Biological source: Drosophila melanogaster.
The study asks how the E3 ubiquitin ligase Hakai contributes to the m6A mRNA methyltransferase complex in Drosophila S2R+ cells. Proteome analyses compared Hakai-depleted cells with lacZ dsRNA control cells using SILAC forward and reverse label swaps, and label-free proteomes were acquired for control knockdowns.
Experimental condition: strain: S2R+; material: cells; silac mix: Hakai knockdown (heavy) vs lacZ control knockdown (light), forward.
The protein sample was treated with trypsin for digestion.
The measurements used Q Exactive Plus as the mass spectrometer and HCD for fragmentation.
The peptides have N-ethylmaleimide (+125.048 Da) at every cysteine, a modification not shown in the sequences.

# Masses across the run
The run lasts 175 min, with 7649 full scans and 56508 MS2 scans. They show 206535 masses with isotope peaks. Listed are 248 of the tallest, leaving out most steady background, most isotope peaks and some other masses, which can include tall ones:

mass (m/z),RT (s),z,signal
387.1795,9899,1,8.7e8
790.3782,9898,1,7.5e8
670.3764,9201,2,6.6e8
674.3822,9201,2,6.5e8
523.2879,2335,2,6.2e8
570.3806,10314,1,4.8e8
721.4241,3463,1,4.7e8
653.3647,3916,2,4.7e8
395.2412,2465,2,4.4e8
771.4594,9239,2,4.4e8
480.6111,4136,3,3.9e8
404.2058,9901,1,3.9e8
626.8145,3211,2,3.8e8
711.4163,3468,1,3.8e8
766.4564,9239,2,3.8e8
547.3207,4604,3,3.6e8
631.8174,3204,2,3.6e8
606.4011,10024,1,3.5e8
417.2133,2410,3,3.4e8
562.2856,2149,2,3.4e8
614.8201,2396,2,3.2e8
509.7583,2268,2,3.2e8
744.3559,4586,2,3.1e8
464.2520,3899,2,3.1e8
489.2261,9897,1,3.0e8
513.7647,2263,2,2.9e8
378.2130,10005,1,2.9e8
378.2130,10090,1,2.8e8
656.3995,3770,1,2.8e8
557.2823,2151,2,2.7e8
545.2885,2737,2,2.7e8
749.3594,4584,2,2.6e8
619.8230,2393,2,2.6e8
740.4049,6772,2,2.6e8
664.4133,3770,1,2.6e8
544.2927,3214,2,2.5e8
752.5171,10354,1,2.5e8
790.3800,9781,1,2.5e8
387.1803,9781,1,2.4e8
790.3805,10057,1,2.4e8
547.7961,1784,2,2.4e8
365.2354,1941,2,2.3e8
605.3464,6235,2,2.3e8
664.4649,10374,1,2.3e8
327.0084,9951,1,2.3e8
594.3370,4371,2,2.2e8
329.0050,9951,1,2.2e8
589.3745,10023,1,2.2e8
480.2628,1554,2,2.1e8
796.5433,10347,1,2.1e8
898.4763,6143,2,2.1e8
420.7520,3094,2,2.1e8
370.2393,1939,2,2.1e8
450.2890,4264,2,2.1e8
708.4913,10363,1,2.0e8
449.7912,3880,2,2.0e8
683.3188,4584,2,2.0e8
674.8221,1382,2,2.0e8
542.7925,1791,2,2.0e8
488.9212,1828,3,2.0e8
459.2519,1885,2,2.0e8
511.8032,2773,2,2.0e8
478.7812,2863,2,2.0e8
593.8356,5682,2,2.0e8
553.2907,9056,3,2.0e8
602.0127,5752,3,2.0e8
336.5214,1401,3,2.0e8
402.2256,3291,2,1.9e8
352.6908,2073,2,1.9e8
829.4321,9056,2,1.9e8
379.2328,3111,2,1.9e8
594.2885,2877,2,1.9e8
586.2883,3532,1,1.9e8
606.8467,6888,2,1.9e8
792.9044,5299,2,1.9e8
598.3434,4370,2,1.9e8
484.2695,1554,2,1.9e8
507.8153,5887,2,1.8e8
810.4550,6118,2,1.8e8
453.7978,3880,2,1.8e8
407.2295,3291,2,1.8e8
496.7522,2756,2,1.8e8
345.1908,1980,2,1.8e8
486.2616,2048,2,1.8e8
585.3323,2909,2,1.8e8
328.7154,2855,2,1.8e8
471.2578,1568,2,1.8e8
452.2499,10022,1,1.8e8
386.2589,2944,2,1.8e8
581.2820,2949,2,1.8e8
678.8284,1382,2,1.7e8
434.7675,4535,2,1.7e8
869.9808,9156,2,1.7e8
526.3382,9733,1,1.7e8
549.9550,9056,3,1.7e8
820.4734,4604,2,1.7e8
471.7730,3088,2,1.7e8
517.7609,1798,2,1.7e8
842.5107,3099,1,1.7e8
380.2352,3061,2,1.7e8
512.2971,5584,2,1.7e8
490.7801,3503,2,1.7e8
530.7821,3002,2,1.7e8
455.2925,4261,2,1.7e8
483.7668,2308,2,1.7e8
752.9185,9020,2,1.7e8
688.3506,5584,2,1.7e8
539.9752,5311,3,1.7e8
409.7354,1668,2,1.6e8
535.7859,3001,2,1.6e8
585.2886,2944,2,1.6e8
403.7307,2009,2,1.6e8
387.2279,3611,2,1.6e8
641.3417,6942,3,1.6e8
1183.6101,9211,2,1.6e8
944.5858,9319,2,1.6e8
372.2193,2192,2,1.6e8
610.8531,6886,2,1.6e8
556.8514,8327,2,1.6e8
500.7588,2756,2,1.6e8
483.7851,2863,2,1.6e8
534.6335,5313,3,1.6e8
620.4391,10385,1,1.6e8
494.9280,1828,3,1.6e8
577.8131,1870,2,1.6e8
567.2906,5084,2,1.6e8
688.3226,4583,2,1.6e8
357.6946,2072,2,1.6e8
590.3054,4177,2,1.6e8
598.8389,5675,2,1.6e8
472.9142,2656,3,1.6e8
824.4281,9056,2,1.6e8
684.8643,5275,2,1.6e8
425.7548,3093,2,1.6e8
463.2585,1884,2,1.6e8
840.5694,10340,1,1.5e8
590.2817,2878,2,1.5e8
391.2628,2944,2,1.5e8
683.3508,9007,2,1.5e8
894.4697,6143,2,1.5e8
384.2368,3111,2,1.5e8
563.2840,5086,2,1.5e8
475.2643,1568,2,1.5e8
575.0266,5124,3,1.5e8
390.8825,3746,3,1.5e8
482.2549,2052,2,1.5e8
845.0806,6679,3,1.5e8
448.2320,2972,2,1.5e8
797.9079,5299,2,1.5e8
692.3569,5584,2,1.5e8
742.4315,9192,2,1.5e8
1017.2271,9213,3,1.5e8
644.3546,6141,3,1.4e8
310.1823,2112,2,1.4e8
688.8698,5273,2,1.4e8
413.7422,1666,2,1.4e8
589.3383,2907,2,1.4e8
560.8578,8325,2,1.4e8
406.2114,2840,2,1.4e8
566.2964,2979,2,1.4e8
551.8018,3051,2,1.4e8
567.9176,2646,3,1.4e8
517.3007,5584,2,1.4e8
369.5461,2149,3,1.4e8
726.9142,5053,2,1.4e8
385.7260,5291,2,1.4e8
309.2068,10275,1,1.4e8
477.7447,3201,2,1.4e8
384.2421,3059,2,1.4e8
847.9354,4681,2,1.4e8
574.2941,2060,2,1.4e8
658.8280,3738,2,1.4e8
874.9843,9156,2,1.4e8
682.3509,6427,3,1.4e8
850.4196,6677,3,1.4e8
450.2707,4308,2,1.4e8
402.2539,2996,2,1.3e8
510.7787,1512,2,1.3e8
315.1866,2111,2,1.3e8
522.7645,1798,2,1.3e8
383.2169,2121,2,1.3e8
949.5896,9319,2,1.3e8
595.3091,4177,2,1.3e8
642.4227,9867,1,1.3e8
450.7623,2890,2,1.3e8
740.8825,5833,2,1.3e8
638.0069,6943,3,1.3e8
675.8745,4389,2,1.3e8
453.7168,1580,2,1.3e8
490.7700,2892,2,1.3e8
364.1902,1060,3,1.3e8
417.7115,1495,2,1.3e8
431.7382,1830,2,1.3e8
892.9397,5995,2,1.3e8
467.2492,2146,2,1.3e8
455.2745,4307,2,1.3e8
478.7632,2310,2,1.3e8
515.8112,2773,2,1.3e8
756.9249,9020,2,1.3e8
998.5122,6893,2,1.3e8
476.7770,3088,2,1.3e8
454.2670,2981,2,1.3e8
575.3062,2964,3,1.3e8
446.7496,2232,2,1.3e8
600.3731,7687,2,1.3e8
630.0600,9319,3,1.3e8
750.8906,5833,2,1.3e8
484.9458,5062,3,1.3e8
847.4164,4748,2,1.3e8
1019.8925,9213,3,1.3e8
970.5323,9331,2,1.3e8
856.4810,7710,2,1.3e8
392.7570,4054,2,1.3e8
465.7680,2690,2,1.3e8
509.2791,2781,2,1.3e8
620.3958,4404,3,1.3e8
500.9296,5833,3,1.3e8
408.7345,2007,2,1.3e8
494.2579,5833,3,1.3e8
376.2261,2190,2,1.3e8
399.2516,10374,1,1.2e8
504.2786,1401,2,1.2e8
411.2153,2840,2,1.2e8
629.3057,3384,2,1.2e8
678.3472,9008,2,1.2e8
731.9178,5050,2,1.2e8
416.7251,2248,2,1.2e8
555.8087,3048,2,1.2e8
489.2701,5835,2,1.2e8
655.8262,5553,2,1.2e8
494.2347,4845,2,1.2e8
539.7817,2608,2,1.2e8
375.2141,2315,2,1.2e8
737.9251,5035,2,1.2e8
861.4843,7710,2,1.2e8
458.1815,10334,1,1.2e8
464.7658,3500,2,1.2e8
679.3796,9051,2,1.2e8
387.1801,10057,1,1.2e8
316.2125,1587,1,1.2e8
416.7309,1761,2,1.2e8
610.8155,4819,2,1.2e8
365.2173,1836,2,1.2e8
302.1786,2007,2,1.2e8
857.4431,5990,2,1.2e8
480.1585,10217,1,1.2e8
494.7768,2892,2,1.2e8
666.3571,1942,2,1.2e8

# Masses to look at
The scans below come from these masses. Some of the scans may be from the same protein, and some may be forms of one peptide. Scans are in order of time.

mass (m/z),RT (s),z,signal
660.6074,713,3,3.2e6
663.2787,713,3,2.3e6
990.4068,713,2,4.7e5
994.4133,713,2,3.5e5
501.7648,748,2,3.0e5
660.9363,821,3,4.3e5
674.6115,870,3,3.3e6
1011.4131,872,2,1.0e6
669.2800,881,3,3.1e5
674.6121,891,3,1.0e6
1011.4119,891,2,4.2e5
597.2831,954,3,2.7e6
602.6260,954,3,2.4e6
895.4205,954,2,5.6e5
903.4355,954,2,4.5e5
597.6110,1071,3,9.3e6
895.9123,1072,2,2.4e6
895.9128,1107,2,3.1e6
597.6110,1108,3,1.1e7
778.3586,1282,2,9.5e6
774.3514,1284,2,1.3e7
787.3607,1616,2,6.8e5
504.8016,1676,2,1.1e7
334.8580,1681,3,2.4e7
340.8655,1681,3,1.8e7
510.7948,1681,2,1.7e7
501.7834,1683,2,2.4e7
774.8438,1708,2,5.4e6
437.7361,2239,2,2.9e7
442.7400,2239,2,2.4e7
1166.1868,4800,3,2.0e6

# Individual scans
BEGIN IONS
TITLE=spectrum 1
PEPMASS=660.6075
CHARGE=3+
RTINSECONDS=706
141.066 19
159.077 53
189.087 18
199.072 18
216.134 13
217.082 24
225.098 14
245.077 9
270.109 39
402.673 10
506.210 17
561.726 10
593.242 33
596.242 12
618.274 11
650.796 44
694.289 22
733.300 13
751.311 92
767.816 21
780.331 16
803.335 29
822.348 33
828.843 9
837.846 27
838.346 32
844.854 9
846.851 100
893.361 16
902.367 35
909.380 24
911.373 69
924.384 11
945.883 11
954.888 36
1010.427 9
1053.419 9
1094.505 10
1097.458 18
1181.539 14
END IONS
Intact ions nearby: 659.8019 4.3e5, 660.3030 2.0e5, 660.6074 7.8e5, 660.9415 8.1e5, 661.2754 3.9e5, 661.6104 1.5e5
Top hit: ASESANDHASTSAGTSKDED (firm, 99%)
From: Coronin (coro, A0A0B4KEJ7)
Assignments:
506.21,y4
593.24,y5
694.29,y6
751.31,y7
822.35,y8
909.38,y9
1010.43,y10
1097.46,y11
767.82,y15++
803.34,y16++
846.85,y17++
911.37,y18++
954.89,y19++
159.08,b2
245.08,y2-H2O
733.30,y7-H2O
402.67,y8-H2O++
837.85,y17-H2O++
902.37,y18-H2O++
945.88,y19-H2O++
141.07,b2-H2O
270.11,b3-H2O
1053.42,b11-H2O
189.09,internal ST
199.07,internal SE-H2O
216.13,internal SK
217.08,internal SE
838.35,y17-H2O++ isotope

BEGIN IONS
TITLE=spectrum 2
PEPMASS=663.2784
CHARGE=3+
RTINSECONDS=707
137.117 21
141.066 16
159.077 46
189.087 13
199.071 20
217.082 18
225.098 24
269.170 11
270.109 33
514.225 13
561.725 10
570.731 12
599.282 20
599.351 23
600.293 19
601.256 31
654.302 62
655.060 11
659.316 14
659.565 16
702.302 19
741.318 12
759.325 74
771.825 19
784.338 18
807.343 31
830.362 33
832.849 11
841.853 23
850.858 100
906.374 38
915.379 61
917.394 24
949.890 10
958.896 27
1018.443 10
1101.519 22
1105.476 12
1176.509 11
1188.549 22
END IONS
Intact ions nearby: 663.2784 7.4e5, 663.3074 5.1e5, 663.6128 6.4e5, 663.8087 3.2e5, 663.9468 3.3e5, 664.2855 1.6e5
Compared with scan 1, the neutral mass is about 8.01 Da heavier. The peaks in common include that scan's b2. Moved by the same mass: scan 1's y4 to 514.23, y5 to 601.26, y6 to 702.30, y7 to 759.33, y8 to 830.36.
Top hit: ASESANDHASTSAGTSK(+8)DED (firm, 99%)
From: Coronin (coro, A0A0B4KEJ7)
Assignments:
514.23,y4
601.26,y5
702.30,y6
759.33,y7
830.36,y8
917.39,y9
1018.44,y10
1105.48,y11
1176.51,y12
771.83,y15++
807.34,y16++
850.86,y17++
915.38,y18++
958.90,y19++
159.08,b2
741.32,y7-H2O
841.85,y17-H2O++
906.37,y18-H2O++
949.89,y19-H2O++
141.07,b2-H2O
270.11,b3-H2O
570.73,b12-H2O++
189.09,internal ST
199.07,internal SE-H2O
217.08,internal SE

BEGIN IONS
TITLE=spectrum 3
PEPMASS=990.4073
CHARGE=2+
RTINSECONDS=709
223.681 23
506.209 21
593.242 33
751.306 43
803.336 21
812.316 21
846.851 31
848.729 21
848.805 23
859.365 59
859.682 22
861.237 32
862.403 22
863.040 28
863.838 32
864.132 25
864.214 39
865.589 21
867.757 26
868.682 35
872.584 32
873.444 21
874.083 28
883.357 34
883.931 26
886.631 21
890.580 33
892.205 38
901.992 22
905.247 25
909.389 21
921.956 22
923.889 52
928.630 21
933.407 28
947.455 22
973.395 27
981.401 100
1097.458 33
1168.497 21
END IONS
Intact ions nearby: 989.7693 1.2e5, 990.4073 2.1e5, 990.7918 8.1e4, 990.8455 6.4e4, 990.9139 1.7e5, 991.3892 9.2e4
The same neutral mass as scan 1, in a different charge state and at about the same time. The peaks in common include that scan's y4, y5, y7, y11, y16++ and y17++.
Top hit: ASESANDHASTSAGTSKDED (firm, 99%)
From: Coronin (coro, A0A0B4KEJ7)
Assignments:
506.21,y4
593.24,y5
751.31,y7
1097.46,y11
1168.50,y12
803.34,y16++
846.85,y17++
812.32,b8
883.36,b9
859.37,b18++
923.89,b19++
981.40,p-H2O++

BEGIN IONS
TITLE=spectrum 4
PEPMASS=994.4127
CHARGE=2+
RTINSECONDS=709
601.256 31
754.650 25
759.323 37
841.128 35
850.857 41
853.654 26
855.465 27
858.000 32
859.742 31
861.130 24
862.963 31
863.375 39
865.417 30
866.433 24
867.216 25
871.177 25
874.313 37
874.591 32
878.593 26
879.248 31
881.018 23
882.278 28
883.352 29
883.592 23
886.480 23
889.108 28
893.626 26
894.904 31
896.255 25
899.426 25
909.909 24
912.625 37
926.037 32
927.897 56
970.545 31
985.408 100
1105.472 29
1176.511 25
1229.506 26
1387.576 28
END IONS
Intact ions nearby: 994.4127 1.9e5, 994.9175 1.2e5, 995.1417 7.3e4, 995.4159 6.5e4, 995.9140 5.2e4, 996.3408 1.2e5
Same neutral mass as scan 2, in a different charge state and at about the same time. Recurring here: that scan's y5, y7, y11, y12 and y17++.
Top hit: ASESANDHASTSAGTSK(+8)DED (good, 85%) / none of these (speculative, 15%)
From: Coronin (coro, A0A0B4KEJ7)
Assignments:
601.26,y5
759.32,y7
1105.47,y11
1176.51,y12
850.86,y17++
883.35,b9
1229.51,b13
1387.58,b15
863.38,b18++
927.90,b19++
985.41,p-H2O++

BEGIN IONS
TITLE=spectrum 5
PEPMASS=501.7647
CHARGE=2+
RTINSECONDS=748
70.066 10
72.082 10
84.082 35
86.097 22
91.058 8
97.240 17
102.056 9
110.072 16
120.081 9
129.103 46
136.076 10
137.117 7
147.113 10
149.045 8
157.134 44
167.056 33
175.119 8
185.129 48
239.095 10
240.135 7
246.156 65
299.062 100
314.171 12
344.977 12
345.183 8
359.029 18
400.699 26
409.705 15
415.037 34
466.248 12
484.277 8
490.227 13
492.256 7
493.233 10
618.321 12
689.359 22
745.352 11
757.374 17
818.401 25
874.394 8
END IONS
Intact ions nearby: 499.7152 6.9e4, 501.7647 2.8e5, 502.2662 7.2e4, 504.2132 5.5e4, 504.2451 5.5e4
Top hit: ALEAKEDAR (firm, 99%)
From: Coronin (coro, A0A0B4KEJ7)
Assignments:
175.12,y1
246.16,y2
490.23,y4
618.32,y5
689.36,y6
345.18,y6++
818.40,y7
409.71,y7++
466.25,y8++
185.13,b2
314.17,b3
757.37,b7
400.70,y7-H2O++
157.13,a2
84.08,immonium K-NH3
86.10,immonium L/I
102.06,immonium E

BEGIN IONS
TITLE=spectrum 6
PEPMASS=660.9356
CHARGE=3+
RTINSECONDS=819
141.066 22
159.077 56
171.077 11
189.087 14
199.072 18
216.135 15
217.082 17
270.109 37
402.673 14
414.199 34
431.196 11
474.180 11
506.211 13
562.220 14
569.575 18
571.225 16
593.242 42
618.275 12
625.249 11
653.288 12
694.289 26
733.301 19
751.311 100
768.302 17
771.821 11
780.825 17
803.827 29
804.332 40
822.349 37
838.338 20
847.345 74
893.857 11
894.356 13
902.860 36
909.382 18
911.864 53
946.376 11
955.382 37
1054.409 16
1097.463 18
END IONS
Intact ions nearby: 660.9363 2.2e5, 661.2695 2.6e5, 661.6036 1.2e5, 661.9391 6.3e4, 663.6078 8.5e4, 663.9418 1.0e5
Relative to scan 1, the neutral mass is about 0.98 Da heavier. Shared peaks include that scan's b2, y4, y5, y6, y7, y8, y9 and y11. Shifted by that mass, divided by the ion's charge: scan 1's y15++ to 768.30, y16++ to 803.83, y17++ to 847.35, y18++ to 911.86, y19++ to 955.38.
Top hit: ASESAN(deam)DHASTSAGTSKDED (good, 95%)
From: Coronin (coro, A0A0B4KEJ7)
Assignments:
506.21,y4
593.24,y5
694.29,y6
751.31,y7
822.35,y8
909.38,y9
1097.46,y11
653.29,y13++
768.30,y15++
803.83,y16++
847.35,y17++
911.86,y18++
955.38,y19++
159.08,b2
733.30,y7-H2O
804.33,y8-H2O
402.67,y8-H2O++
838.34,y17-H2O++
902.86,y18-H2O++
946.38,y19-H2O++
141.07,b2-H2O
270.11,b3-H2O
1054.41,b11-H2O
571.23,b12-H2O++
171.08,internal ST-H2O
189.09,internal ST
199.07,internal SE-H2O
216.14,internal SK
217.08,internal SE

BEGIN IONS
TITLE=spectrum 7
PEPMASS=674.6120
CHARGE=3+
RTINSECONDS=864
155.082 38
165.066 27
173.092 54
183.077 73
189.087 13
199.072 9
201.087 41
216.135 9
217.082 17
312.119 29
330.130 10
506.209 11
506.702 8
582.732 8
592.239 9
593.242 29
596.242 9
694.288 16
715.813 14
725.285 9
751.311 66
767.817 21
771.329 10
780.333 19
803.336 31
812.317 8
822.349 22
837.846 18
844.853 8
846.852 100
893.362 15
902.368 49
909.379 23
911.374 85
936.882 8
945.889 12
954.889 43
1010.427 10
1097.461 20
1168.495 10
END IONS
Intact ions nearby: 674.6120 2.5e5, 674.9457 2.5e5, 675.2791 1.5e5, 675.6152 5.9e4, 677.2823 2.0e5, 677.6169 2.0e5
Against scan 1, the neutral mass is about 42.01 Da heavier. Recurring here: scan 1's y9, y10, y11, y15++, y16++, y17++, y18++ and y19++. Shifted by that mass: scan 1's b2 to 201.09.
Top hit: (ac)-ASESANDHASTSAGTSKDED (good, 85%) / none of these (speculative, 15%)
From: Coronin (coro, A0A0B4KEJ7)
Assignments:
506.21,y4
593.24,y5
694.29,y6
751.31,y7
822.35,y8
909.38,y9
1010.43,y10
1097.46,y11
1168.50,y12
767.82,y15++
803.34,y16++
846.85,y17++
911.37,y18++
954.89,y19++
201.09,b2
330.13,b3
506.70,b10++
837.85,y17-H2O++
902.37,y18-H2O++
945.89,y19-H2O++
183.08,b2-H2O
312.12,b3-H2O
173.09,a2
189.09,internal ST
199.07,internal SE-H2O
216.14,internal SK
217.08,internal SE

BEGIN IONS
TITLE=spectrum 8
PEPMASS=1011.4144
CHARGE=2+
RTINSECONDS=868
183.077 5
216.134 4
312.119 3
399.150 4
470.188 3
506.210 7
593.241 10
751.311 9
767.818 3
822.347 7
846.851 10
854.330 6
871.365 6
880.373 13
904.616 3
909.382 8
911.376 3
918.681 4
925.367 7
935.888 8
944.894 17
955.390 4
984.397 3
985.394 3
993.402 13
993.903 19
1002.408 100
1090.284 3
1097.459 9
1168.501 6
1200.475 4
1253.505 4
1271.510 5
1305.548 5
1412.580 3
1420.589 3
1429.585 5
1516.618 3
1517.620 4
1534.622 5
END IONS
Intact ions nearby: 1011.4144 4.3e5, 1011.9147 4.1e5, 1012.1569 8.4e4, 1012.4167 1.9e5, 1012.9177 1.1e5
Same neutral mass as scan 7, at another charge and at about the same time. The peaks in common include that scan's y7, y8, y9, y11, y12, y15++, y17++ and y18++.
Top hit: (ac)-ASESANDHASTSAGTSKDED (fair, 75%) / none of these (speculative, 25%)
From: Coronin (coro, A0A0B4KEJ7), if the peptide is right
Assignments:
506.21,y4
593.24,y5
751.31,y7
822.35,y8
909.38,y9
1097.46,y11
1168.50,y12
1305.55,y13
1420.59,y14
1534.62,y15
767.82,y15++
846.85,y17++
911.38,y18++
854.33,b8
925.37,b9
1200.48,b12
1271.51,b13
1429.59,b15
1516.62,b16
880.37,b18++
944.89,b19++
993.40,y10-NH3
183.08,b2-H2O
312.12,b3-H2O
399.15,b4-H2O
470.19,b5-H2O
1253.51,b13-H2O
871.37,b18-H2O++
935.89,b19-H2O++
1002.41,p-H2O++
216.13,internal SK
1517.62,b16 isotope

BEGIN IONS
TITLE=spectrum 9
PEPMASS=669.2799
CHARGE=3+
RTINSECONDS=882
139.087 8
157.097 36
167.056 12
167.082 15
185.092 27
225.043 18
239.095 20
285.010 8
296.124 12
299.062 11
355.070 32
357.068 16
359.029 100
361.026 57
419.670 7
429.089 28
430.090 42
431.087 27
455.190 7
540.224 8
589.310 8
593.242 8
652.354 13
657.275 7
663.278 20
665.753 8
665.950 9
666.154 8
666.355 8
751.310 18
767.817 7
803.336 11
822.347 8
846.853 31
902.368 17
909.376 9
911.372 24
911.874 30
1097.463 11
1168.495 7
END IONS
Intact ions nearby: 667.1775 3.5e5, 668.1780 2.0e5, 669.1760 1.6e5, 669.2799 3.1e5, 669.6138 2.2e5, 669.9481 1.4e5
Compared with scan 1, this peptide measures about 26.02 Da heavier. The peaks in common include scan 1's y5, y7, y8, y15++, y16++, y17++ and y18++. Shifted by that mass: that scan's b2 to 185.09.
Top hit: (+26)-ASESANDHASTSAGTSKDED (good, 85%) / none of these (speculative, 15%)
From: Coronin (coro, A0A0B4KEJ7)
Assignments:
593.24,y5
751.31,y7
822.35,y8
1168.50,y12
767.82,y15++
803.34,y16++
846.85,y17++
911.37,y18++
185.09,b2
419.67,b8++
909.38,b9
455.19,b9++
902.37,y18-H2O++
167.08,b2-H2O
296.12,b3-H2O
540.22,b11-H2O++
157.10,a2
663.28,p-H2O+++
911.87,y18++ isotope

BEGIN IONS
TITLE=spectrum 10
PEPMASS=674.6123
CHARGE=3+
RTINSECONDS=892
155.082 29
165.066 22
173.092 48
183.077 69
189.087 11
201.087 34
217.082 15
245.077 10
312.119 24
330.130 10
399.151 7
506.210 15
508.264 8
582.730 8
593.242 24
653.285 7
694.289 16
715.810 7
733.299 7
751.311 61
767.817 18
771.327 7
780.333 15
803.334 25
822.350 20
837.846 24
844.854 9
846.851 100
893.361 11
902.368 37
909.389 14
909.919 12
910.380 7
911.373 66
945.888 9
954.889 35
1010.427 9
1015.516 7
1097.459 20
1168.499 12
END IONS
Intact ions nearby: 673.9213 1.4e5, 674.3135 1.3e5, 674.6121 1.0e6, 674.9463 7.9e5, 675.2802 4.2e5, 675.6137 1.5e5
The same precursor as scan 7 and at about the same time. Shared peaks include that scan's y10, y11, y12, y15++, y16++, y17++, y18++ and y19++.
Top hit: (ac)-ASESANDHASTSAGTSKDED (good, 85%) / none of these (speculative, 15%)
From: Coronin (coro, A0A0B4KEJ7)
Assignments:
506.21,y4
593.24,y5
694.29,y6
751.31,y7
822.35,y8
1010.43,y10
1097.46,y11
1168.50,y12
653.29,y13++
767.82,y15++
803.33,y16++
846.85,y17++
911.37,y18++
954.89,y19++
201.09,b2
330.13,b3
245.08,y2-H2O
733.30,y7-H2O
837.85,y17-H2O++
902.37,y18-H2O++
945.89,y19-H2O++
183.08,b2-H2O
312.12,b3-H2O
399.15,b4-H2O
173.09,a2
189.09,internal ST
217.08,internal SE

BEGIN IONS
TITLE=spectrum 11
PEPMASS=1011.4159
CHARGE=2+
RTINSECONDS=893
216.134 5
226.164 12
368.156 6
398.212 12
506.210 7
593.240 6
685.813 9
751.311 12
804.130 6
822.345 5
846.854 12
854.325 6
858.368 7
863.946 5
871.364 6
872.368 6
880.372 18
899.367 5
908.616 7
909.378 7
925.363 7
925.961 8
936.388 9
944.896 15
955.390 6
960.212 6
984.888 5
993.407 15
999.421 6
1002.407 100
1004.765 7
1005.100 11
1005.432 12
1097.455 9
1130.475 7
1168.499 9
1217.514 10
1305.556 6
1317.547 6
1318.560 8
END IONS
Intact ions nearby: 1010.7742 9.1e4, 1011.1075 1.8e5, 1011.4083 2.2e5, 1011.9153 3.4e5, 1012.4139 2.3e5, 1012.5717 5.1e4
Same neutral mass as scan 10, at another charge and at about the same time. The peaks in common include that scan's y4, y5, y7, y8, y11, y12 and y17++.
Top hit: (ac)-ASESANDHASTSAGTSKDED (good, 85%) / none of these (speculative, 15%)
From: Coronin (coro, A0A0B4KEJ7)
Assignments:
506.21,y4
593.24,y5
751.31,y7
822.35,y8
909.38,y9
1097.46,y11
1168.50,y12
1305.56,y13
846.85,y17++
854.33,b8
925.36,b9
880.37,b18++
944.90,b19++
993.41,y10-NH3
871.36,b18-H2O++
936.39,b19-NH3++
1002.41,p-H2O++
216.13,internal SK

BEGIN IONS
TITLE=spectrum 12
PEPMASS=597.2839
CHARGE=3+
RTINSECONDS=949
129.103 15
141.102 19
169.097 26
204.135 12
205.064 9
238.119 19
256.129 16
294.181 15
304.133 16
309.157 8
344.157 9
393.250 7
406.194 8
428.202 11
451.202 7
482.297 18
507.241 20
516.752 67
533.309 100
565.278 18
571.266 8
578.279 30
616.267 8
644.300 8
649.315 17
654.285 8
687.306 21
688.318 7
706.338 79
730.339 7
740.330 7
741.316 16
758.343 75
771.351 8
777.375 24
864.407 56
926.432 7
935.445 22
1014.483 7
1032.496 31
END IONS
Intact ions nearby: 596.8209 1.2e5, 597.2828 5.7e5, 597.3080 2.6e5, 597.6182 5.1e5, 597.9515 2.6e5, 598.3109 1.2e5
Top hit: NKNGSDAAPASAGAATSDGK (firm, 99%)
From: Coronin (coro, A0A0B4KEJ7)
Assignments:
204.14,y2
406.19,y4
507.24,y5
578.28,y6
649.32,y7
706.34,y8
777.38,y9
864.41,y10
935.45,y11
1032.50,y12
516.75,y12++
616.27,b6
687.31,b7
344.16,b7++
758.34,b8
428.20,b9++
926.43,b10
571.27,b13++
129.10,y1-H2O
1014.48,y12-H2O
740.33,b8-H2O
741.32,b8-NH3
141.10,internal AP-CO
169.10,internal AP
238.12,internal PAS-H2O
256.13,internal PAS

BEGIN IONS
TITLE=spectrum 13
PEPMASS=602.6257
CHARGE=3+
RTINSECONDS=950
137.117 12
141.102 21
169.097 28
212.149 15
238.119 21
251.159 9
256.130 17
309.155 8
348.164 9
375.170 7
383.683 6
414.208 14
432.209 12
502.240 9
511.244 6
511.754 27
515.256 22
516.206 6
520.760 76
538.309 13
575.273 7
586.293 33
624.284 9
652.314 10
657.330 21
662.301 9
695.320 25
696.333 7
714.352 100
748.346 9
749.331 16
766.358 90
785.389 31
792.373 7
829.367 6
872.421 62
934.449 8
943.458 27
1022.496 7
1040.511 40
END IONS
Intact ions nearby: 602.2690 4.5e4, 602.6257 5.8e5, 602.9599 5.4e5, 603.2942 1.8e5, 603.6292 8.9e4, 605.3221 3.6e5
Top hit: NK(+8)NGSDAAPASAGAATSDGK(+8) (firm, 99%)
From: Coronin (coro, A0A0B4KEJ7)
Assignments:
212.15,y2
414.21,y4
515.26,y5
586.29,y6
657.33,y7
714.35,y8
785.39,y9
872.42,y10
943.46,y11
1040.51,y12
520.76,y12++
251.16,b2
624.28,b6
695.32,b7
348.16,b7++
766.36,b8
383.68,b8++
432.21,b9++
934.45,b10
511.24,b11++
575.27,b13++
137.12,y1-H2O
1022.50,y12-H2O
511.75,y12-H2O++
748.35,b8-H2O
749.33,b8-NH3
375.17,b8-NH3++
502.24,b11-H2O++
141.10,internal AP-CO
169.10,internal AP
238.12,internal PAS-H2O
256.13,internal PAS

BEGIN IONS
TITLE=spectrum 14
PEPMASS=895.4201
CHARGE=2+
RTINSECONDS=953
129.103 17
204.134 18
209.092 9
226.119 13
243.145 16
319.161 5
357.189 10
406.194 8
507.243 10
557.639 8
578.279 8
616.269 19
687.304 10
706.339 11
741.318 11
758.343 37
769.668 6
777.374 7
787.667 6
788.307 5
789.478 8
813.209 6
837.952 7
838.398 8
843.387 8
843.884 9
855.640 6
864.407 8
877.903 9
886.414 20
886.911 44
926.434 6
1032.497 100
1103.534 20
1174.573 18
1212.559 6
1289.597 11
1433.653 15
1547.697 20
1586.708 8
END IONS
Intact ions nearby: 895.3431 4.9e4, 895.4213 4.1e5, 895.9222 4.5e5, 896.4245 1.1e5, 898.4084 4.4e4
The same neutral mass as scan 12, at another charge and at about the same time. Recurring here: that scan's y2, y4, y5, y6, y8, y9, y10 and y12.
Top hit: NKNGSDAAPASAGAATSDGK (firm, 99%)
From: Coronin (coro, A0A0B4KEJ7)
Assignments:
204.13,y2
319.16,y3
406.19,y4
507.24,y5
578.28,y6
706.34,y8
777.37,y9
864.41,y10
1032.50,y12
1103.53,y13
1174.57,y14
1289.60,y15
1433.65,y17
1547.70,y18
838.40,y19++
243.15,b2
357.19,b3
616.27,b6
687.30,b7
758.34,b8
926.43,b10
1212.56,b14
1586.71,b18
129.10,y1-H2O
226.12,b2-NH3
741.32,b8-NH3
886.41,p-H2O++
886.91,p-NH3++

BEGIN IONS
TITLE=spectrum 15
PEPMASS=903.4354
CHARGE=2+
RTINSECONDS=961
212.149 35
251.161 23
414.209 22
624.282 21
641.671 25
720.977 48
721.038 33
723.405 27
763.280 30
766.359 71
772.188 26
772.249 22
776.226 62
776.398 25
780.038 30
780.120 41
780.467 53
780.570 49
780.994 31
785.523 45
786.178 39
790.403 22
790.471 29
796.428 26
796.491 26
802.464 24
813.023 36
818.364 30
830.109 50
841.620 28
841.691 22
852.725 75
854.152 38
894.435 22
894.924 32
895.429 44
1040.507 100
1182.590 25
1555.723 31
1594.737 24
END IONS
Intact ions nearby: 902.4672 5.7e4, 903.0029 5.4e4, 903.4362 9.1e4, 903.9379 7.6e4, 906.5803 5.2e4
Same neutral mass as scan 13, in a different charge state and at about the same time. Recurring here: that scan's b2, b6, b8, y2, y4 and y12.
Top hit: NK(+8)NGSDAAPASAGAATSDGK(+8) (fair, 80%) / none of these (speculative, 20%)
From: Coronin (coro, A0A0B4KEJ7), if the peptide is right
Assignments:
212.15,y2
414.21,y4
1040.51,y12
1182.59,y14
1555.72,y18
251.16,b2
624.28,b6
766.36,b8
1594.74,b18
894.44,p-H2O++
894.92,p-NH3++
895.43,p-NH3++ isotope

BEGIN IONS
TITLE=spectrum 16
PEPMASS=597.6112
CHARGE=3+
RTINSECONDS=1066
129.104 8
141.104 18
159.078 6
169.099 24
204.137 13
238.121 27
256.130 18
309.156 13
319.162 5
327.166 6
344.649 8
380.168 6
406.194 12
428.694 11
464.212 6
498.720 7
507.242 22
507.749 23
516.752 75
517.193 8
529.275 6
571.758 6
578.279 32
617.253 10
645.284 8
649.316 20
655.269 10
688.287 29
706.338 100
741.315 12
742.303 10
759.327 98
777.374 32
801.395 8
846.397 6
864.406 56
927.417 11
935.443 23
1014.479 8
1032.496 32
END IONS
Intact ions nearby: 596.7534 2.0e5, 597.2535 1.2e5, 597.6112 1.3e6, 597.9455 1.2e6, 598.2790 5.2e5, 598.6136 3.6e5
Against scan 12, this peptide measures about 0.98 Da heavier. Recurring here: that scan's y6, y7, y8, y9, y10, y11, y12 and y12++. Shifted by that mass, divided by the ion's charge: that scan's b6 to 617.25, b7 to 688.29, b7++ to 344.65, b8 to 759.33, b9++ to 428.69.
Top hit: NKN(deam)GSDAAPASAGAATSDGK (fair, 80%) / N(deam)KNGSDAAPASAGAATSDGK (speculative, 15%)
From: Coronin (coro, A0A0B4KEJ7)
Assignments for the leading candidate:
204.14,y2
319.16,y3
406.19,y4
507.24,y5
578.28,y6
649.32,y7
706.34,y8
777.37,y9
864.41,y10
935.44,y11
1032.50,y12
516.75,y12++
617.25,b6
688.29,b7
344.65,b7++
759.33,b8
380.17,b8++
428.69,b9++
927.42,b10
464.21,b10++
571.76,b13++
129.10,y1-H2O
846.40,y10-H2O
1014.48,y12-H2O
507.75,y12-H2O++
741.32,b8-H2O
742.30,b8-NH3
498.72,b11-H2O++
141.10,internal AP-CO
159.08,internal AS
169.10,internal AP
238.12,internal PAS-H2O
256.13,internal PAS
327.17,internal APAS

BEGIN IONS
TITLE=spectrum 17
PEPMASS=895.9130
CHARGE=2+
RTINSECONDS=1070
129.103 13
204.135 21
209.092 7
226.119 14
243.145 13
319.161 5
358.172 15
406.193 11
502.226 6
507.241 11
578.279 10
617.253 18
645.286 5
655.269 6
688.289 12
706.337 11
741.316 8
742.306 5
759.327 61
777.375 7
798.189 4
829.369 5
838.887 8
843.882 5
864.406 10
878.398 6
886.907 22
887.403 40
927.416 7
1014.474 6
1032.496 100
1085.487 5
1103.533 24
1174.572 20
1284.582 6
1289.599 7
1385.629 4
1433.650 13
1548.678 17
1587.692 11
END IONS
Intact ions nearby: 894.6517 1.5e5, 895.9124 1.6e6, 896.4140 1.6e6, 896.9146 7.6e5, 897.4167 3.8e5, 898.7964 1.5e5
Against scan 12, this peptide measures about 0.98 Da heavier. Shared peaks include that scan's y2, y4, y5, y6, y8, y9, y10 and y12. Shifted by that mass: that scan's b6 to 617.25, b7 to 688.29, b8 to 759.33, b10 to 927.42.
Top hit: NKN(deam)GSDAAPASAGAATSDGK (firm, 99%)
From: Coronin (coro, A0A0B4KEJ7)
Assignments:
204.14,y2
319.16,y3
406.19,y4
507.24,y5
578.28,y6
706.34,y8
777.38,y9
864.41,y10
1032.50,y12
1103.53,y13
1174.57,y14
1289.60,y15
1433.65,y17
1548.68,y18
838.89,y19++
243.15,b2
358.17,b3
502.23,b5
617.25,b6
688.29,b7
759.33,b8
927.42,b10
1085.49,b12
1284.58,b15
1385.63,b16
1587.69,b18
129.10,y1-H2O
226.12,b2-NH3
741.32,b8-H2O
742.31,b8-NH3
886.91,p-H2O++
887.40,p-NH3++

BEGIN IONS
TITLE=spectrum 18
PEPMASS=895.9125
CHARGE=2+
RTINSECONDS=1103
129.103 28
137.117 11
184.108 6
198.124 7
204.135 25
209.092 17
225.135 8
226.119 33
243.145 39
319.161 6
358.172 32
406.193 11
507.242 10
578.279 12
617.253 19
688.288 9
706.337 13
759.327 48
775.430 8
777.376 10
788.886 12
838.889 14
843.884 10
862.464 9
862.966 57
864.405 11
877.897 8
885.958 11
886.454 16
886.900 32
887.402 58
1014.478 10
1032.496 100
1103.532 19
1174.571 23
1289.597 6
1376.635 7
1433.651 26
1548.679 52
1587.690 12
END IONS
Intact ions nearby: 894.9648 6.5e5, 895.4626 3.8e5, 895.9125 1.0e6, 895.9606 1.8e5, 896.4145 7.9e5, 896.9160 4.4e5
Same precursor as scan 17. Shared peaks include that scan's y10, y12, y13, y14, y15, y17, y18 and y19++.
Top hit: NKN(deam)GSDAAPASAGAATSDGK (firm, 99%)
From: Coronin (coro, A0A0B4KEJ7)
Assignments:
204.14,y2
319.16,y3
406.19,y4
507.24,y5
578.28,y6
706.34,y8
777.38,y9
864.41,y10
1032.50,y12
1103.53,y13
1174.57,y14
1289.60,y15
1376.64,y16
1433.65,y17
1548.68,y18
838.89,y19++
243.15,b2
358.17,b3
617.25,b6
688.29,b7
759.33,b8
1587.69,b18
129.10,y1-H2O
1014.48,y12-H2O
225.14,b2-H2O
226.12,b2-NH3
886.90,p-H2O++
887.40,p-NH3++

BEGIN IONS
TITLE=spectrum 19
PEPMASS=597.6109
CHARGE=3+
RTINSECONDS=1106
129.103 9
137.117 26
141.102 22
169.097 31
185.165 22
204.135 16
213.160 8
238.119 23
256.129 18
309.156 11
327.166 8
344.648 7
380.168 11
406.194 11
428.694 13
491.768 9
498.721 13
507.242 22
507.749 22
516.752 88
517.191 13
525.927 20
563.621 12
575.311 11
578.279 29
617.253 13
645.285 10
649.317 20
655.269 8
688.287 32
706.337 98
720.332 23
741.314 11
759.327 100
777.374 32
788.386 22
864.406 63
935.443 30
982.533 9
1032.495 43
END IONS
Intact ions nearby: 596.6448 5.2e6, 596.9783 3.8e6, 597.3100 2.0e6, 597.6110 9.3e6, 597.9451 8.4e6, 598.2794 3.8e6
Same neutral mass as scan 18, at another charge and at about the same time. The peaks in common include scan 18's y2, y4, y5, y6, y8, y9, y10 and y12.
Top hit: NKN(deam)GSDAAPASAGAATSDGK (fair, 80%) / N(deam)KNGSDAAPASAGAATSDGK (speculative, 15%)
From: Coronin (coro, A0A0B4KEJ7)
Assignments for the leading candidate:
204.14,y2
406.19,y4
507.24,y5
578.28,y6
649.32,y7
706.34,y8
777.37,y9
864.41,y10
935.44,y11
1032.50,y12
516.75,y12++
617.25,b6
688.29,b7
344.65,b7++
759.33,b8
380.17,b8++
428.69,b9++
129.10,y1-H2O
507.75,y12-H2O++
741.31,b8-H2O
498.72,b11-H2O++
141.10,internal AP-CO
169.10,internal AP
238.12,internal PAS-H2O
256.13,internal PAS
327.17,internal APAS

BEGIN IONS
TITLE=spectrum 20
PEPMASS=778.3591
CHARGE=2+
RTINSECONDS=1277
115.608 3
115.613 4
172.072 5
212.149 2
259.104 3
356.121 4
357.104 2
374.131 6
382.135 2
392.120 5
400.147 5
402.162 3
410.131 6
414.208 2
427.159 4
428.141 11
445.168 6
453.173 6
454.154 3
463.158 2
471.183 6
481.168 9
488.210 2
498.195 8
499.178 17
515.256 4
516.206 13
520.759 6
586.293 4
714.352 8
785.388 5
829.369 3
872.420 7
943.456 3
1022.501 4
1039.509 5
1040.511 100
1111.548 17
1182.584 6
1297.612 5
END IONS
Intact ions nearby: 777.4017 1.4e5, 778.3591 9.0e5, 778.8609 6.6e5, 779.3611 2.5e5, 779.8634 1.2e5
Compared with scan 13, the neutral mass is about 250.15 Da lighter. The peaks in common include that scan's y5, y6, y8, y9, y10, y11, y12 and y12++. Shifted by that mass: that scan's b6 to 374.13 (b4 here), b7 to 445.17 (b5 here), b8 to 516.21 (b6 here).
Top hit: NGSDAAPASAGAATSDGK(+8) (firm, 99%)
From: Coronin (coro, A0A0B4KEJ7)
Assignments:
212.15,y2
414.21,y4
515.26,y5
586.29,y6
714.35,y8
785.39,y9
872.42,y10
943.46,y11
1040.51,y12
520.76,y12++
1111.55,y13
1182.58,y14
1297.61,y15
172.07,b2
259.10,b3
374.13,b4
445.17,b5
516.21,b6
1022.50,y12-H2O
356.12,b4-H2O
357.10,b4-NH3
427.16,b5-H2O
428.14,b5-NH3
498.20,b6-H2O
499.18,b6-NH3
488.21,a6

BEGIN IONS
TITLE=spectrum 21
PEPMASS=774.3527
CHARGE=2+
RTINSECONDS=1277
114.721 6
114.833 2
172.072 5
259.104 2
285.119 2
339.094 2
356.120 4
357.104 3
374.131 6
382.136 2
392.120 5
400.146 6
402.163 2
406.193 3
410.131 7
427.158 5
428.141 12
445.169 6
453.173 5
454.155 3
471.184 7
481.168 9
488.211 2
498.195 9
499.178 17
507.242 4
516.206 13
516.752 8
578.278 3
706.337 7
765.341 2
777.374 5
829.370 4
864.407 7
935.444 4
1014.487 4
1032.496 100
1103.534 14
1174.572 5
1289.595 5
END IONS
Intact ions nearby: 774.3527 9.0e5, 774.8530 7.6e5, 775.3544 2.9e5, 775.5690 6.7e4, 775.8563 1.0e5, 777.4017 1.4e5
Relative to scan 20, this peptide measures about 8.01 Da lighter. Shared peaks include that scan's b2, b3, b4, b5 and b6. Shifted by that mass: that scan's y4 to 406.19, y5 to 507.24, y6 to 578.28, y8 to 706.34, y9 to 777.37.
Top hit: NGSDAAPASAGAATSDGK (firm, 99%)
From: Coronin (coro, A0A0B4KEJ7)
Assignments:
406.19,y4
507.24,y5
578.28,y6
706.34,y8
777.37,y9
864.41,y10
935.44,y11
1032.50,y12
516.75,y12++
1103.53,y13
1174.57,y14
1289.60,y15
172.07,b2
259.10,b3
374.13,b4
445.17,b5
516.21,b6
1014.49,y12-H2O
356.12,b4-H2O
357.10,b4-NH3
427.16,b5-H2O
428.14,b5-NH3
498.20,b6-H2O
499.18,b6-NH3
488.21,a6
765.34,p-H2O++

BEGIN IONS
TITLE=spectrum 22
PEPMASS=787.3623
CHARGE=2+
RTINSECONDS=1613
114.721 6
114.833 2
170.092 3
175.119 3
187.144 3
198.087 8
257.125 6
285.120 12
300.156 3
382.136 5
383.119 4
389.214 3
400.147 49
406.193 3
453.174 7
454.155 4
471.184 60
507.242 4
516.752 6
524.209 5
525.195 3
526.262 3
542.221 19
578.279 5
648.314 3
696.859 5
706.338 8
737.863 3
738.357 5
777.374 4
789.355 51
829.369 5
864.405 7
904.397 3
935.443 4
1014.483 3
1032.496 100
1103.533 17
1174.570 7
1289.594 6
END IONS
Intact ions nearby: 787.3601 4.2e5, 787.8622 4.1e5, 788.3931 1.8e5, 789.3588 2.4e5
Relative to scan 21, this peptide measures about 26.02 Da heavier. Shared peaks include scan 21's y9, y10, y11, y12, y12++, y13, y14 and y15. Moved by the same mass: scan 21's b2 to 198.09, b3 to 285.12, b4 to 400.15, b5 to 471.18, b6 to 542.22.
Top hit: (+26)-NGSDAAPASAGAATSDGK (fair, 70%) / none of these (speculative, 30%)
From: Coronin (coro, A0A0B4KEJ7), if the peptide is right
Assignments:
406.19,y4
507.24,y5
578.28,y6
706.34,y8
777.37,y9
864.41,y10
935.44,y11
1032.50,y12
516.75,y12++
1103.53,y13
1174.57,y14
1289.59,y15
198.09,b2
285.12,b3
400.15,b4
471.18,b5
542.22,b6
1014.48,y12-H2O
382.14,b4-H2O
383.12,b4-NH3
453.17,b5-H2O
454.16,b5-NH3
524.21,b6-H2O
525.20,b6-NH3
170.09,a2
257.13,a3

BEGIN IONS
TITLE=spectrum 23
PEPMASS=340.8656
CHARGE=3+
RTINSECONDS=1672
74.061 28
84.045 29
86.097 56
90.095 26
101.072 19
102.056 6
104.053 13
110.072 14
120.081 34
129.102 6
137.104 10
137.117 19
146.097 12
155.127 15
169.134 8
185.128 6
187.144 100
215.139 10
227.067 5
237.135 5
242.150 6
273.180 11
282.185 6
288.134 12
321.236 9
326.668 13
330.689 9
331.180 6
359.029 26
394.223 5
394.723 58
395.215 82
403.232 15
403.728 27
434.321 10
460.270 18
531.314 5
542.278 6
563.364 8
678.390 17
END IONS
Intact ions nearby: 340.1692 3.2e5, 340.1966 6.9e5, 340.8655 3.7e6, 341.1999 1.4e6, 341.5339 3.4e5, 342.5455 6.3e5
Top hit: TIQDEIR(+10)K(+8) (firm, 99%)
From: Coronin (coro, A0A0B4KEJ7)
Assignments:
155.13,y1
321.24,y2
434.32,y3
563.36,y4
282.19,y4++
678.39,y5
403.73,y6++
460.27,y7++
215.14,b2
137.12,y1-H2O
273.18,y4-H2O++
394.72,y6-H2O++
395.22,y6-NH3++
74.06,a1
187.14,a2
242.15,internal IQ
84.05,immonium E-H2O
86.10,immonium L/I
101.07,immonium Q
102.06,immonium E

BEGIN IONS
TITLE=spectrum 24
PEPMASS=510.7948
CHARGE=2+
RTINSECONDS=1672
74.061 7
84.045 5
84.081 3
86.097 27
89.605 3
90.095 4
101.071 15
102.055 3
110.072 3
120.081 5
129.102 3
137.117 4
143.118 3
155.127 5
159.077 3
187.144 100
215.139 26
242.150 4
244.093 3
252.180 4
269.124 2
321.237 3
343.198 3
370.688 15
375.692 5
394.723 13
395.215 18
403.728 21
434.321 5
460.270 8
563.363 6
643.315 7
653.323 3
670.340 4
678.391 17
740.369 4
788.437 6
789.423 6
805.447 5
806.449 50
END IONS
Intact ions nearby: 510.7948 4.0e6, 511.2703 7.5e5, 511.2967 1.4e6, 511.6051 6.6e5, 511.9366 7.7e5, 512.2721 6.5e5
Same neutral mass as scan 23, at another charge and at about the same time. The peaks in common include scan 23's b2, y1, y2, y3, y4, y5, y6++ and y7++.
Top hit: TIQDEIR(+10)K(+8) (firm, 99%)
From: Coronin (coro, A0A0B4KEJ7)
Assignments:
155.13,y1
321.24,y2
434.32,y3
563.36,y4
678.39,y5
806.45,y6
403.73,y6++
460.27,y7++
215.14,b2
343.20,b3
137.12,y1-H2O
788.44,y6-H2O
789.42,y6-NH3
394.72,y6-H2O++
395.22,y6-NH3++
74.06,a1
187.14,a2
242.15,internal IQ
244.09,internal QD
84.05,immonium E-H2O
86.10,immonium L/I
101.07,immonium Q
102.06,immonium E

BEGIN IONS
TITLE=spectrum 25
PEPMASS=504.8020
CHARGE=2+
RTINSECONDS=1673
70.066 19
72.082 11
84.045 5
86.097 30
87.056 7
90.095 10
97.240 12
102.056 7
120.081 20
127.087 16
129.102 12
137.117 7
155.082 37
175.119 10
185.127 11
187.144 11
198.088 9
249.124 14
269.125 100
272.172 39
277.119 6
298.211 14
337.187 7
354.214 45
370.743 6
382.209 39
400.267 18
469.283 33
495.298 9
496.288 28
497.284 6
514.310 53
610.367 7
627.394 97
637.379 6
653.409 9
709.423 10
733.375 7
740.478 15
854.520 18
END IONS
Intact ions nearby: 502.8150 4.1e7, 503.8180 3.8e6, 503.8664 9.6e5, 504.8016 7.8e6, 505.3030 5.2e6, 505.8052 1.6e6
Top hit: (+26)-AGNILNKPR (good, 85%) / none of these (speculative, 15%)
From: Coronin (coro, A0A0B4KEJ7)
Assignments:
175.12,y1
272.17,y2
400.27,y3
514.31,y4
627.39,y5
740.48,y6
370.74,y6++
854.52,y7
155.08,b2
269.13,b3
382.21,b4
495.30,b5
497.28,y4-NH3
610.37,y5-NH3
127.09,a2
354.21,a4
496.29,p-NH3++
70.07,immonium P
86.10,immonium L/I
87.06,immonium N

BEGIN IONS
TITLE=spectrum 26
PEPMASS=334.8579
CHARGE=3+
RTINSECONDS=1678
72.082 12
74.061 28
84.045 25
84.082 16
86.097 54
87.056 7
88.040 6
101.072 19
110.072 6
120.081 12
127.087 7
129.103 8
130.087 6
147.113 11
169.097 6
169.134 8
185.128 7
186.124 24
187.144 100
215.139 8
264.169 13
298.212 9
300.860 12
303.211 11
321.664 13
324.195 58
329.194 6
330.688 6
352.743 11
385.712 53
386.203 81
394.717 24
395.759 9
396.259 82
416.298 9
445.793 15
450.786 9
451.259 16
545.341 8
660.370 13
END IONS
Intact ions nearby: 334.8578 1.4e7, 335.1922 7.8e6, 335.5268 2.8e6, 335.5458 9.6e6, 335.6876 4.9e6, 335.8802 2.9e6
Compared with scan 23, the neutral mass is about 18.02 Da lighter. Shared peaks include scan 23's b2. Shifted by that mass, divided by the ion's charge: scan 23's y2 to 303.21, y3 to 416.30, y4 to 545.34, y5 to 660.37, y6++ to 394.72.
Top hit: TIQDEIRK (firm, 99%)
From: Coronin (coro, A0A0B4KEJ7)
Assignments:
147.11,y1
74.06,y1++
303.21,y2
416.30,y3
545.34,y4
660.37,y5
330.69,y5++
394.72,y6++
451.26,y7++
215.14,b2
129.10,y1-H2O
130.09,y1-NH3
264.17,y4-H2O++
385.71,y6-H2O++
386.20,y6-NH3++
187.14,a2
84.05,immonium E-H2O
84.08,immonium K-NH3
86.10,immonium L/I
88.04,immonium D
101.07,immonium Q

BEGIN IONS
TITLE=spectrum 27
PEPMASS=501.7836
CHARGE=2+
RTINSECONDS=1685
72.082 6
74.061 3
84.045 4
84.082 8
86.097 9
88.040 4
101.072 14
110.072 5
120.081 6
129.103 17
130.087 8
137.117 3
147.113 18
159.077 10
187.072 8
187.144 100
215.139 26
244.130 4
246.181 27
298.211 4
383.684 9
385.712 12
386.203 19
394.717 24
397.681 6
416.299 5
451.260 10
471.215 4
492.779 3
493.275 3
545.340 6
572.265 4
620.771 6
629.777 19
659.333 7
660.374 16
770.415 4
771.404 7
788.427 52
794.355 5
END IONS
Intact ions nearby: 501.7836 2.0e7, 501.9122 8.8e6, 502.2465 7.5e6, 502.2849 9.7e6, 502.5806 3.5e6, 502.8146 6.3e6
The same neutral mass as scan 26, in a different charge state and at about the same time. Shared peaks include that scan's b2, y1, y3, y4, y5, y6++ and y7++.
Top hit: TIQDEIRK (firm, 99%)
From: Coronin (coro, A0A0B4KEJ7)
Assignments:
147.11,y1
416.30,y3
545.34,y4
660.37,y5
788.43,y6
394.72,y6++
451.26,y7++
215.14,b2
129.10,y1-H2O
130.09,y1-NH3
770.42,y6-H2O
771.40,y6-NH3
385.71,y6-H2O++
386.20,y6-NH3++
74.06,a1
187.14,a2
492.78,p-H2O++
493.28,p-NH3++
84.05,immonium E-H2O
84.08,immonium K-NH3
86.10,immonium L/I
88.04,immonium D
101.07,immonium Q

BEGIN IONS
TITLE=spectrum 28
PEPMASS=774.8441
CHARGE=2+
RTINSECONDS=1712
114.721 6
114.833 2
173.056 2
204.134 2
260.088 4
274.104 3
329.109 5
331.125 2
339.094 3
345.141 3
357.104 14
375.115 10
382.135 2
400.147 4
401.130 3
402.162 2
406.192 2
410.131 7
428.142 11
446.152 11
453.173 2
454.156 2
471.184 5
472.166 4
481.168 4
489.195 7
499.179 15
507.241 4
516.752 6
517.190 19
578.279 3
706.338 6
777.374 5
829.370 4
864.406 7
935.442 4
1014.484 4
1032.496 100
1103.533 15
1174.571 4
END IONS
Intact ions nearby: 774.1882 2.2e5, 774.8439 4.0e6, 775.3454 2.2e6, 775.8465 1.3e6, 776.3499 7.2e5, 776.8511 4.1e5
Against scan 21, this peptide measures about 0.98 Da heavier. Recurring here: that scan's y8, y9, y10, y11, y12, y12++, y13 and y14. Moved by the same mass: scan 21's b2 to 173.06, b3 to 260.09, b4 to 375.12, b5 to 446.15, b6 to 517.19.
Top hit: N(deam)GSDAAPASAGAATSDGK (firm, 99%)
From: Coronin (coro, A0A0B4KEJ7)
Assignments:
204.13,y2
406.19,y4
507.24,y5
578.28,y6
706.34,y8
777.37,y9
864.41,y10
935.44,y11
1032.50,y12
516.75,y12++
1103.53,y13
1174.57,y14
173.06,b2
260.09,b3
375.12,b4
446.15,b5
517.19,b6
1014.48,y12-H2O
357.10,b4-H2O
428.14,b5-H2O
499.18,b6-H2O
489.20,a6
274.10,internal SDA
331.13,internal GSDA
345.14,internal SDAA

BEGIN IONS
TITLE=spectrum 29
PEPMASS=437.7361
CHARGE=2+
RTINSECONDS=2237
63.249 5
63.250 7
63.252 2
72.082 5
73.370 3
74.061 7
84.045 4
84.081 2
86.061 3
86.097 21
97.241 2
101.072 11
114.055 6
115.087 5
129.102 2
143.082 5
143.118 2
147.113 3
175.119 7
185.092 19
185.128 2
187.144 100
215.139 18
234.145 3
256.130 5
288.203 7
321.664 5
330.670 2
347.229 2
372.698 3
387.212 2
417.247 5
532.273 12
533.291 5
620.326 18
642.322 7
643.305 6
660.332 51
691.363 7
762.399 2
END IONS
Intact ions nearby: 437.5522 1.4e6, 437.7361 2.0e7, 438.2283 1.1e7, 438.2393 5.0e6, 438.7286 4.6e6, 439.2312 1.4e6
Against scan 26, the neutral mass is about 128.09 Da lighter. Shared peaks include scan 26's b2. Shifted by that mass, divided by the ion's charge: that scan's y2 to 175.12 (y1 here), y3 to 288.20 (y2 here), y4 to 417.25 (y3 here), y5 to 532.27 (y4 here), y6++ to 330.67 (y5++ here).
Top hit: TIQDEIR (firm, 99%)
From: Coronin (coro, A0A0B4KEJ7)
Assignments:
175.12,y1
288.20,y2
417.25,y3
532.27,y4
660.33,y5
330.67,y5++
387.21,y6++
215.14,b2
642.32,y5-H2O
643.31,y5-NH3
321.66,y5-H2O++
74.06,a1
187.14,a2
84.05,immonium E-H2O
86.10,immonium L/I
101.07,immonium Q

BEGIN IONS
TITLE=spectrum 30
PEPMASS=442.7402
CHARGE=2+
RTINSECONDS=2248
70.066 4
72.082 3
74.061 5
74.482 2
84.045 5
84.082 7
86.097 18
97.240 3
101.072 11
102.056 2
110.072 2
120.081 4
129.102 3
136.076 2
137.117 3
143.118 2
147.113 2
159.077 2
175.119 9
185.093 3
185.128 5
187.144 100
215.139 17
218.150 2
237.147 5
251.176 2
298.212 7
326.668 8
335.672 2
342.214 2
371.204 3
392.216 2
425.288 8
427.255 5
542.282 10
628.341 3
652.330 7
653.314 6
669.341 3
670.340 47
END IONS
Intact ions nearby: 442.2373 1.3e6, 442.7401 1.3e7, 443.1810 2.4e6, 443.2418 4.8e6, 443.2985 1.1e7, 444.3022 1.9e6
Relative to scan 29, this peptide measures about 10.01 Da heavier. The peaks in common include scan 29's b2. Shifted by that mass: that scan's y1 to 185.13, y2 to 298.21, y3 to 427.26, y4 to 542.28, y5 to 670.34.
Top hit: TIQDEIR(+10) (firm, 99%)
From: Coronin (coro, A0A0B4KEJ7)
Assignments:
185.13,y1
298.21,y2
427.26,y3
542.28,y4
670.34,y5
335.67,y5++
392.22,y6++
215.14,b2
652.33,y5-H2O
653.31,y5-NH3
326.67,y5-H2O++
74.06,a1
187.14,a2
84.05,immonium E-H2O
86.10,immonium L/I
101.07,immonium Q
102.06,immonium E

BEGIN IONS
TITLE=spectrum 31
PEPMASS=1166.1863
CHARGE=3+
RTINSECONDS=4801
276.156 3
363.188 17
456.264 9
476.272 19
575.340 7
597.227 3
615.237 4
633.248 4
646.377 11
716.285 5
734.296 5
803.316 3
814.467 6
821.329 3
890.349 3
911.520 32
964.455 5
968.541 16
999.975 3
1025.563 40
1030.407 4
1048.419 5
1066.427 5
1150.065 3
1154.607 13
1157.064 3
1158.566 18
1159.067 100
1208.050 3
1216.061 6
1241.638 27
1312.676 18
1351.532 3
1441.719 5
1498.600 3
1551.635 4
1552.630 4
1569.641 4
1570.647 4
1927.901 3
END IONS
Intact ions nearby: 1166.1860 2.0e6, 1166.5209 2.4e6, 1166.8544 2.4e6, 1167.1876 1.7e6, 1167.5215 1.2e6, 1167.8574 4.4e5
Top hit: GDSASSGATSSSAGGGNFASGNNNEASEGGPPAAVLSEK (firm, 99%)
From: Coronin (coro, A0A0B4KEJ7)
Assignments:
276.16,y2
363.19,y3
476.27,y4
575.34,y5
646.38,y6
814.47,y8
911.52,y9
456.26,y9++
968.54,y10
1025.56,y11
1154.61,y12
1241.64,y13
1312.68,y14
1441.72,y15
1927.90,y20
964.46,y20++
999.98,y21++
1216.06,y26++
633.25,b8
734.30,b9
821.33,b10
1066.43,b13
1351.53,b17
1498.60,b18
1569.64,b19
615.24,b8-H2O
716.29,b9-H2O
803.32,b10-H2O
890.35,b11-H2O
1048.42,b13-H2O
1551.64,b19-H2O
1552.63,b19-NH3
1570.65,b19 isotope

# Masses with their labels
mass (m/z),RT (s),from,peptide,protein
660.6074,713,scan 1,ASESANDHASTSAGTSKDED,coro
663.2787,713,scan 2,ASESANDHASTSAGTSK(+8)DED,coro
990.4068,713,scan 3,ASESANDHASTSAGTSKDED,coro
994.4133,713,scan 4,ASESANDHASTSAGTSK(+8)DED,coro
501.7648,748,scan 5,ALEAKEDAR,coro
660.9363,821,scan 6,ASESAN(deam)DHASTSAGTSKDED,coro
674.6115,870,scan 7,(ac)-ASESANDHASTSAGTSKDED,coro
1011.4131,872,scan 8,(ac)-ASESANDHASTSAGTSKDED (uncertain),"coro, if the peptide is right"
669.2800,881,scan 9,(+26)-ASESANDHASTSAGTSKDED,coro
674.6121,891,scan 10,(ac)-ASESANDHASTSAGTSKDED,coro
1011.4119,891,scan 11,(ac)-ASESANDHASTSAGTSKDED,coro
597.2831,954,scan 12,NKNGSDAAPASAGAATSDGK,coro
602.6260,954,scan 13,NK(+8)NGSDAAPASAGAATSDGK(+8),coro
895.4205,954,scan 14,NKNGSDAAPASAGAATSDGK,coro
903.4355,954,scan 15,NK(+8)NGSDAAPASAGAATSDGK(+8) (uncertain),"coro, if the peptide is right"
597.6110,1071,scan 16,NKN(deam)GSDAAPASAGAATSDGK (site uncertain),coro
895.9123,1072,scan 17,NKN(deam)GSDAAPASAGAATSDGK,coro
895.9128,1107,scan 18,NKN(deam)GSDAAPASAGAATSDGK,coro
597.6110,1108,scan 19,NKN(deam)GSDAAPASAGAATSDGK (site uncertain),coro
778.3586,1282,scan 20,NGSDAAPASAGAATSDGK(+8),coro
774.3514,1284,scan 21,NGSDAAPASAGAATSDGK,coro
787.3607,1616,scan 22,(+26)-NGSDAAPASAGAATSDGK (uncertain),"coro, if the peptide is right"
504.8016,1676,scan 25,(+26)-AGNILNKPR,coro
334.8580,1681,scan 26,TIQDEIRK,coro
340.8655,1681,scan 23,TIQDEIR(+10)K(+8),coro
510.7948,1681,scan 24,TIQDEIR(+10)K(+8),coro
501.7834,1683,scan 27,TIQDEIRK,coro
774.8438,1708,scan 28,N(deam)GSDAAPASAGAATSDGK,coro
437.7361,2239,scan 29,TIQDEIR,coro
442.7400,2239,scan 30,TIQDEIR(+10),coro
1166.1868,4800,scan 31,GDSASSGATSSSAGGGNFASGNNNEASEGGPPAAVLSEK,coro

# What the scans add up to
- Scans 1, 2, 3, 4, 5, 6, 7, 9, 10, 11, 12, 13, 14, 16, 17, 18, 19, 20, 21, 23, 24, 25, 26, 27, 28, 29, 30 and 31: 8 peptides of Coronin (coro, A0A0B4KEJ7). These scans cover residues 415-462, 466-473 and 487-535 of its 535 residues. Scans 8, 15 and 22 may belong here too.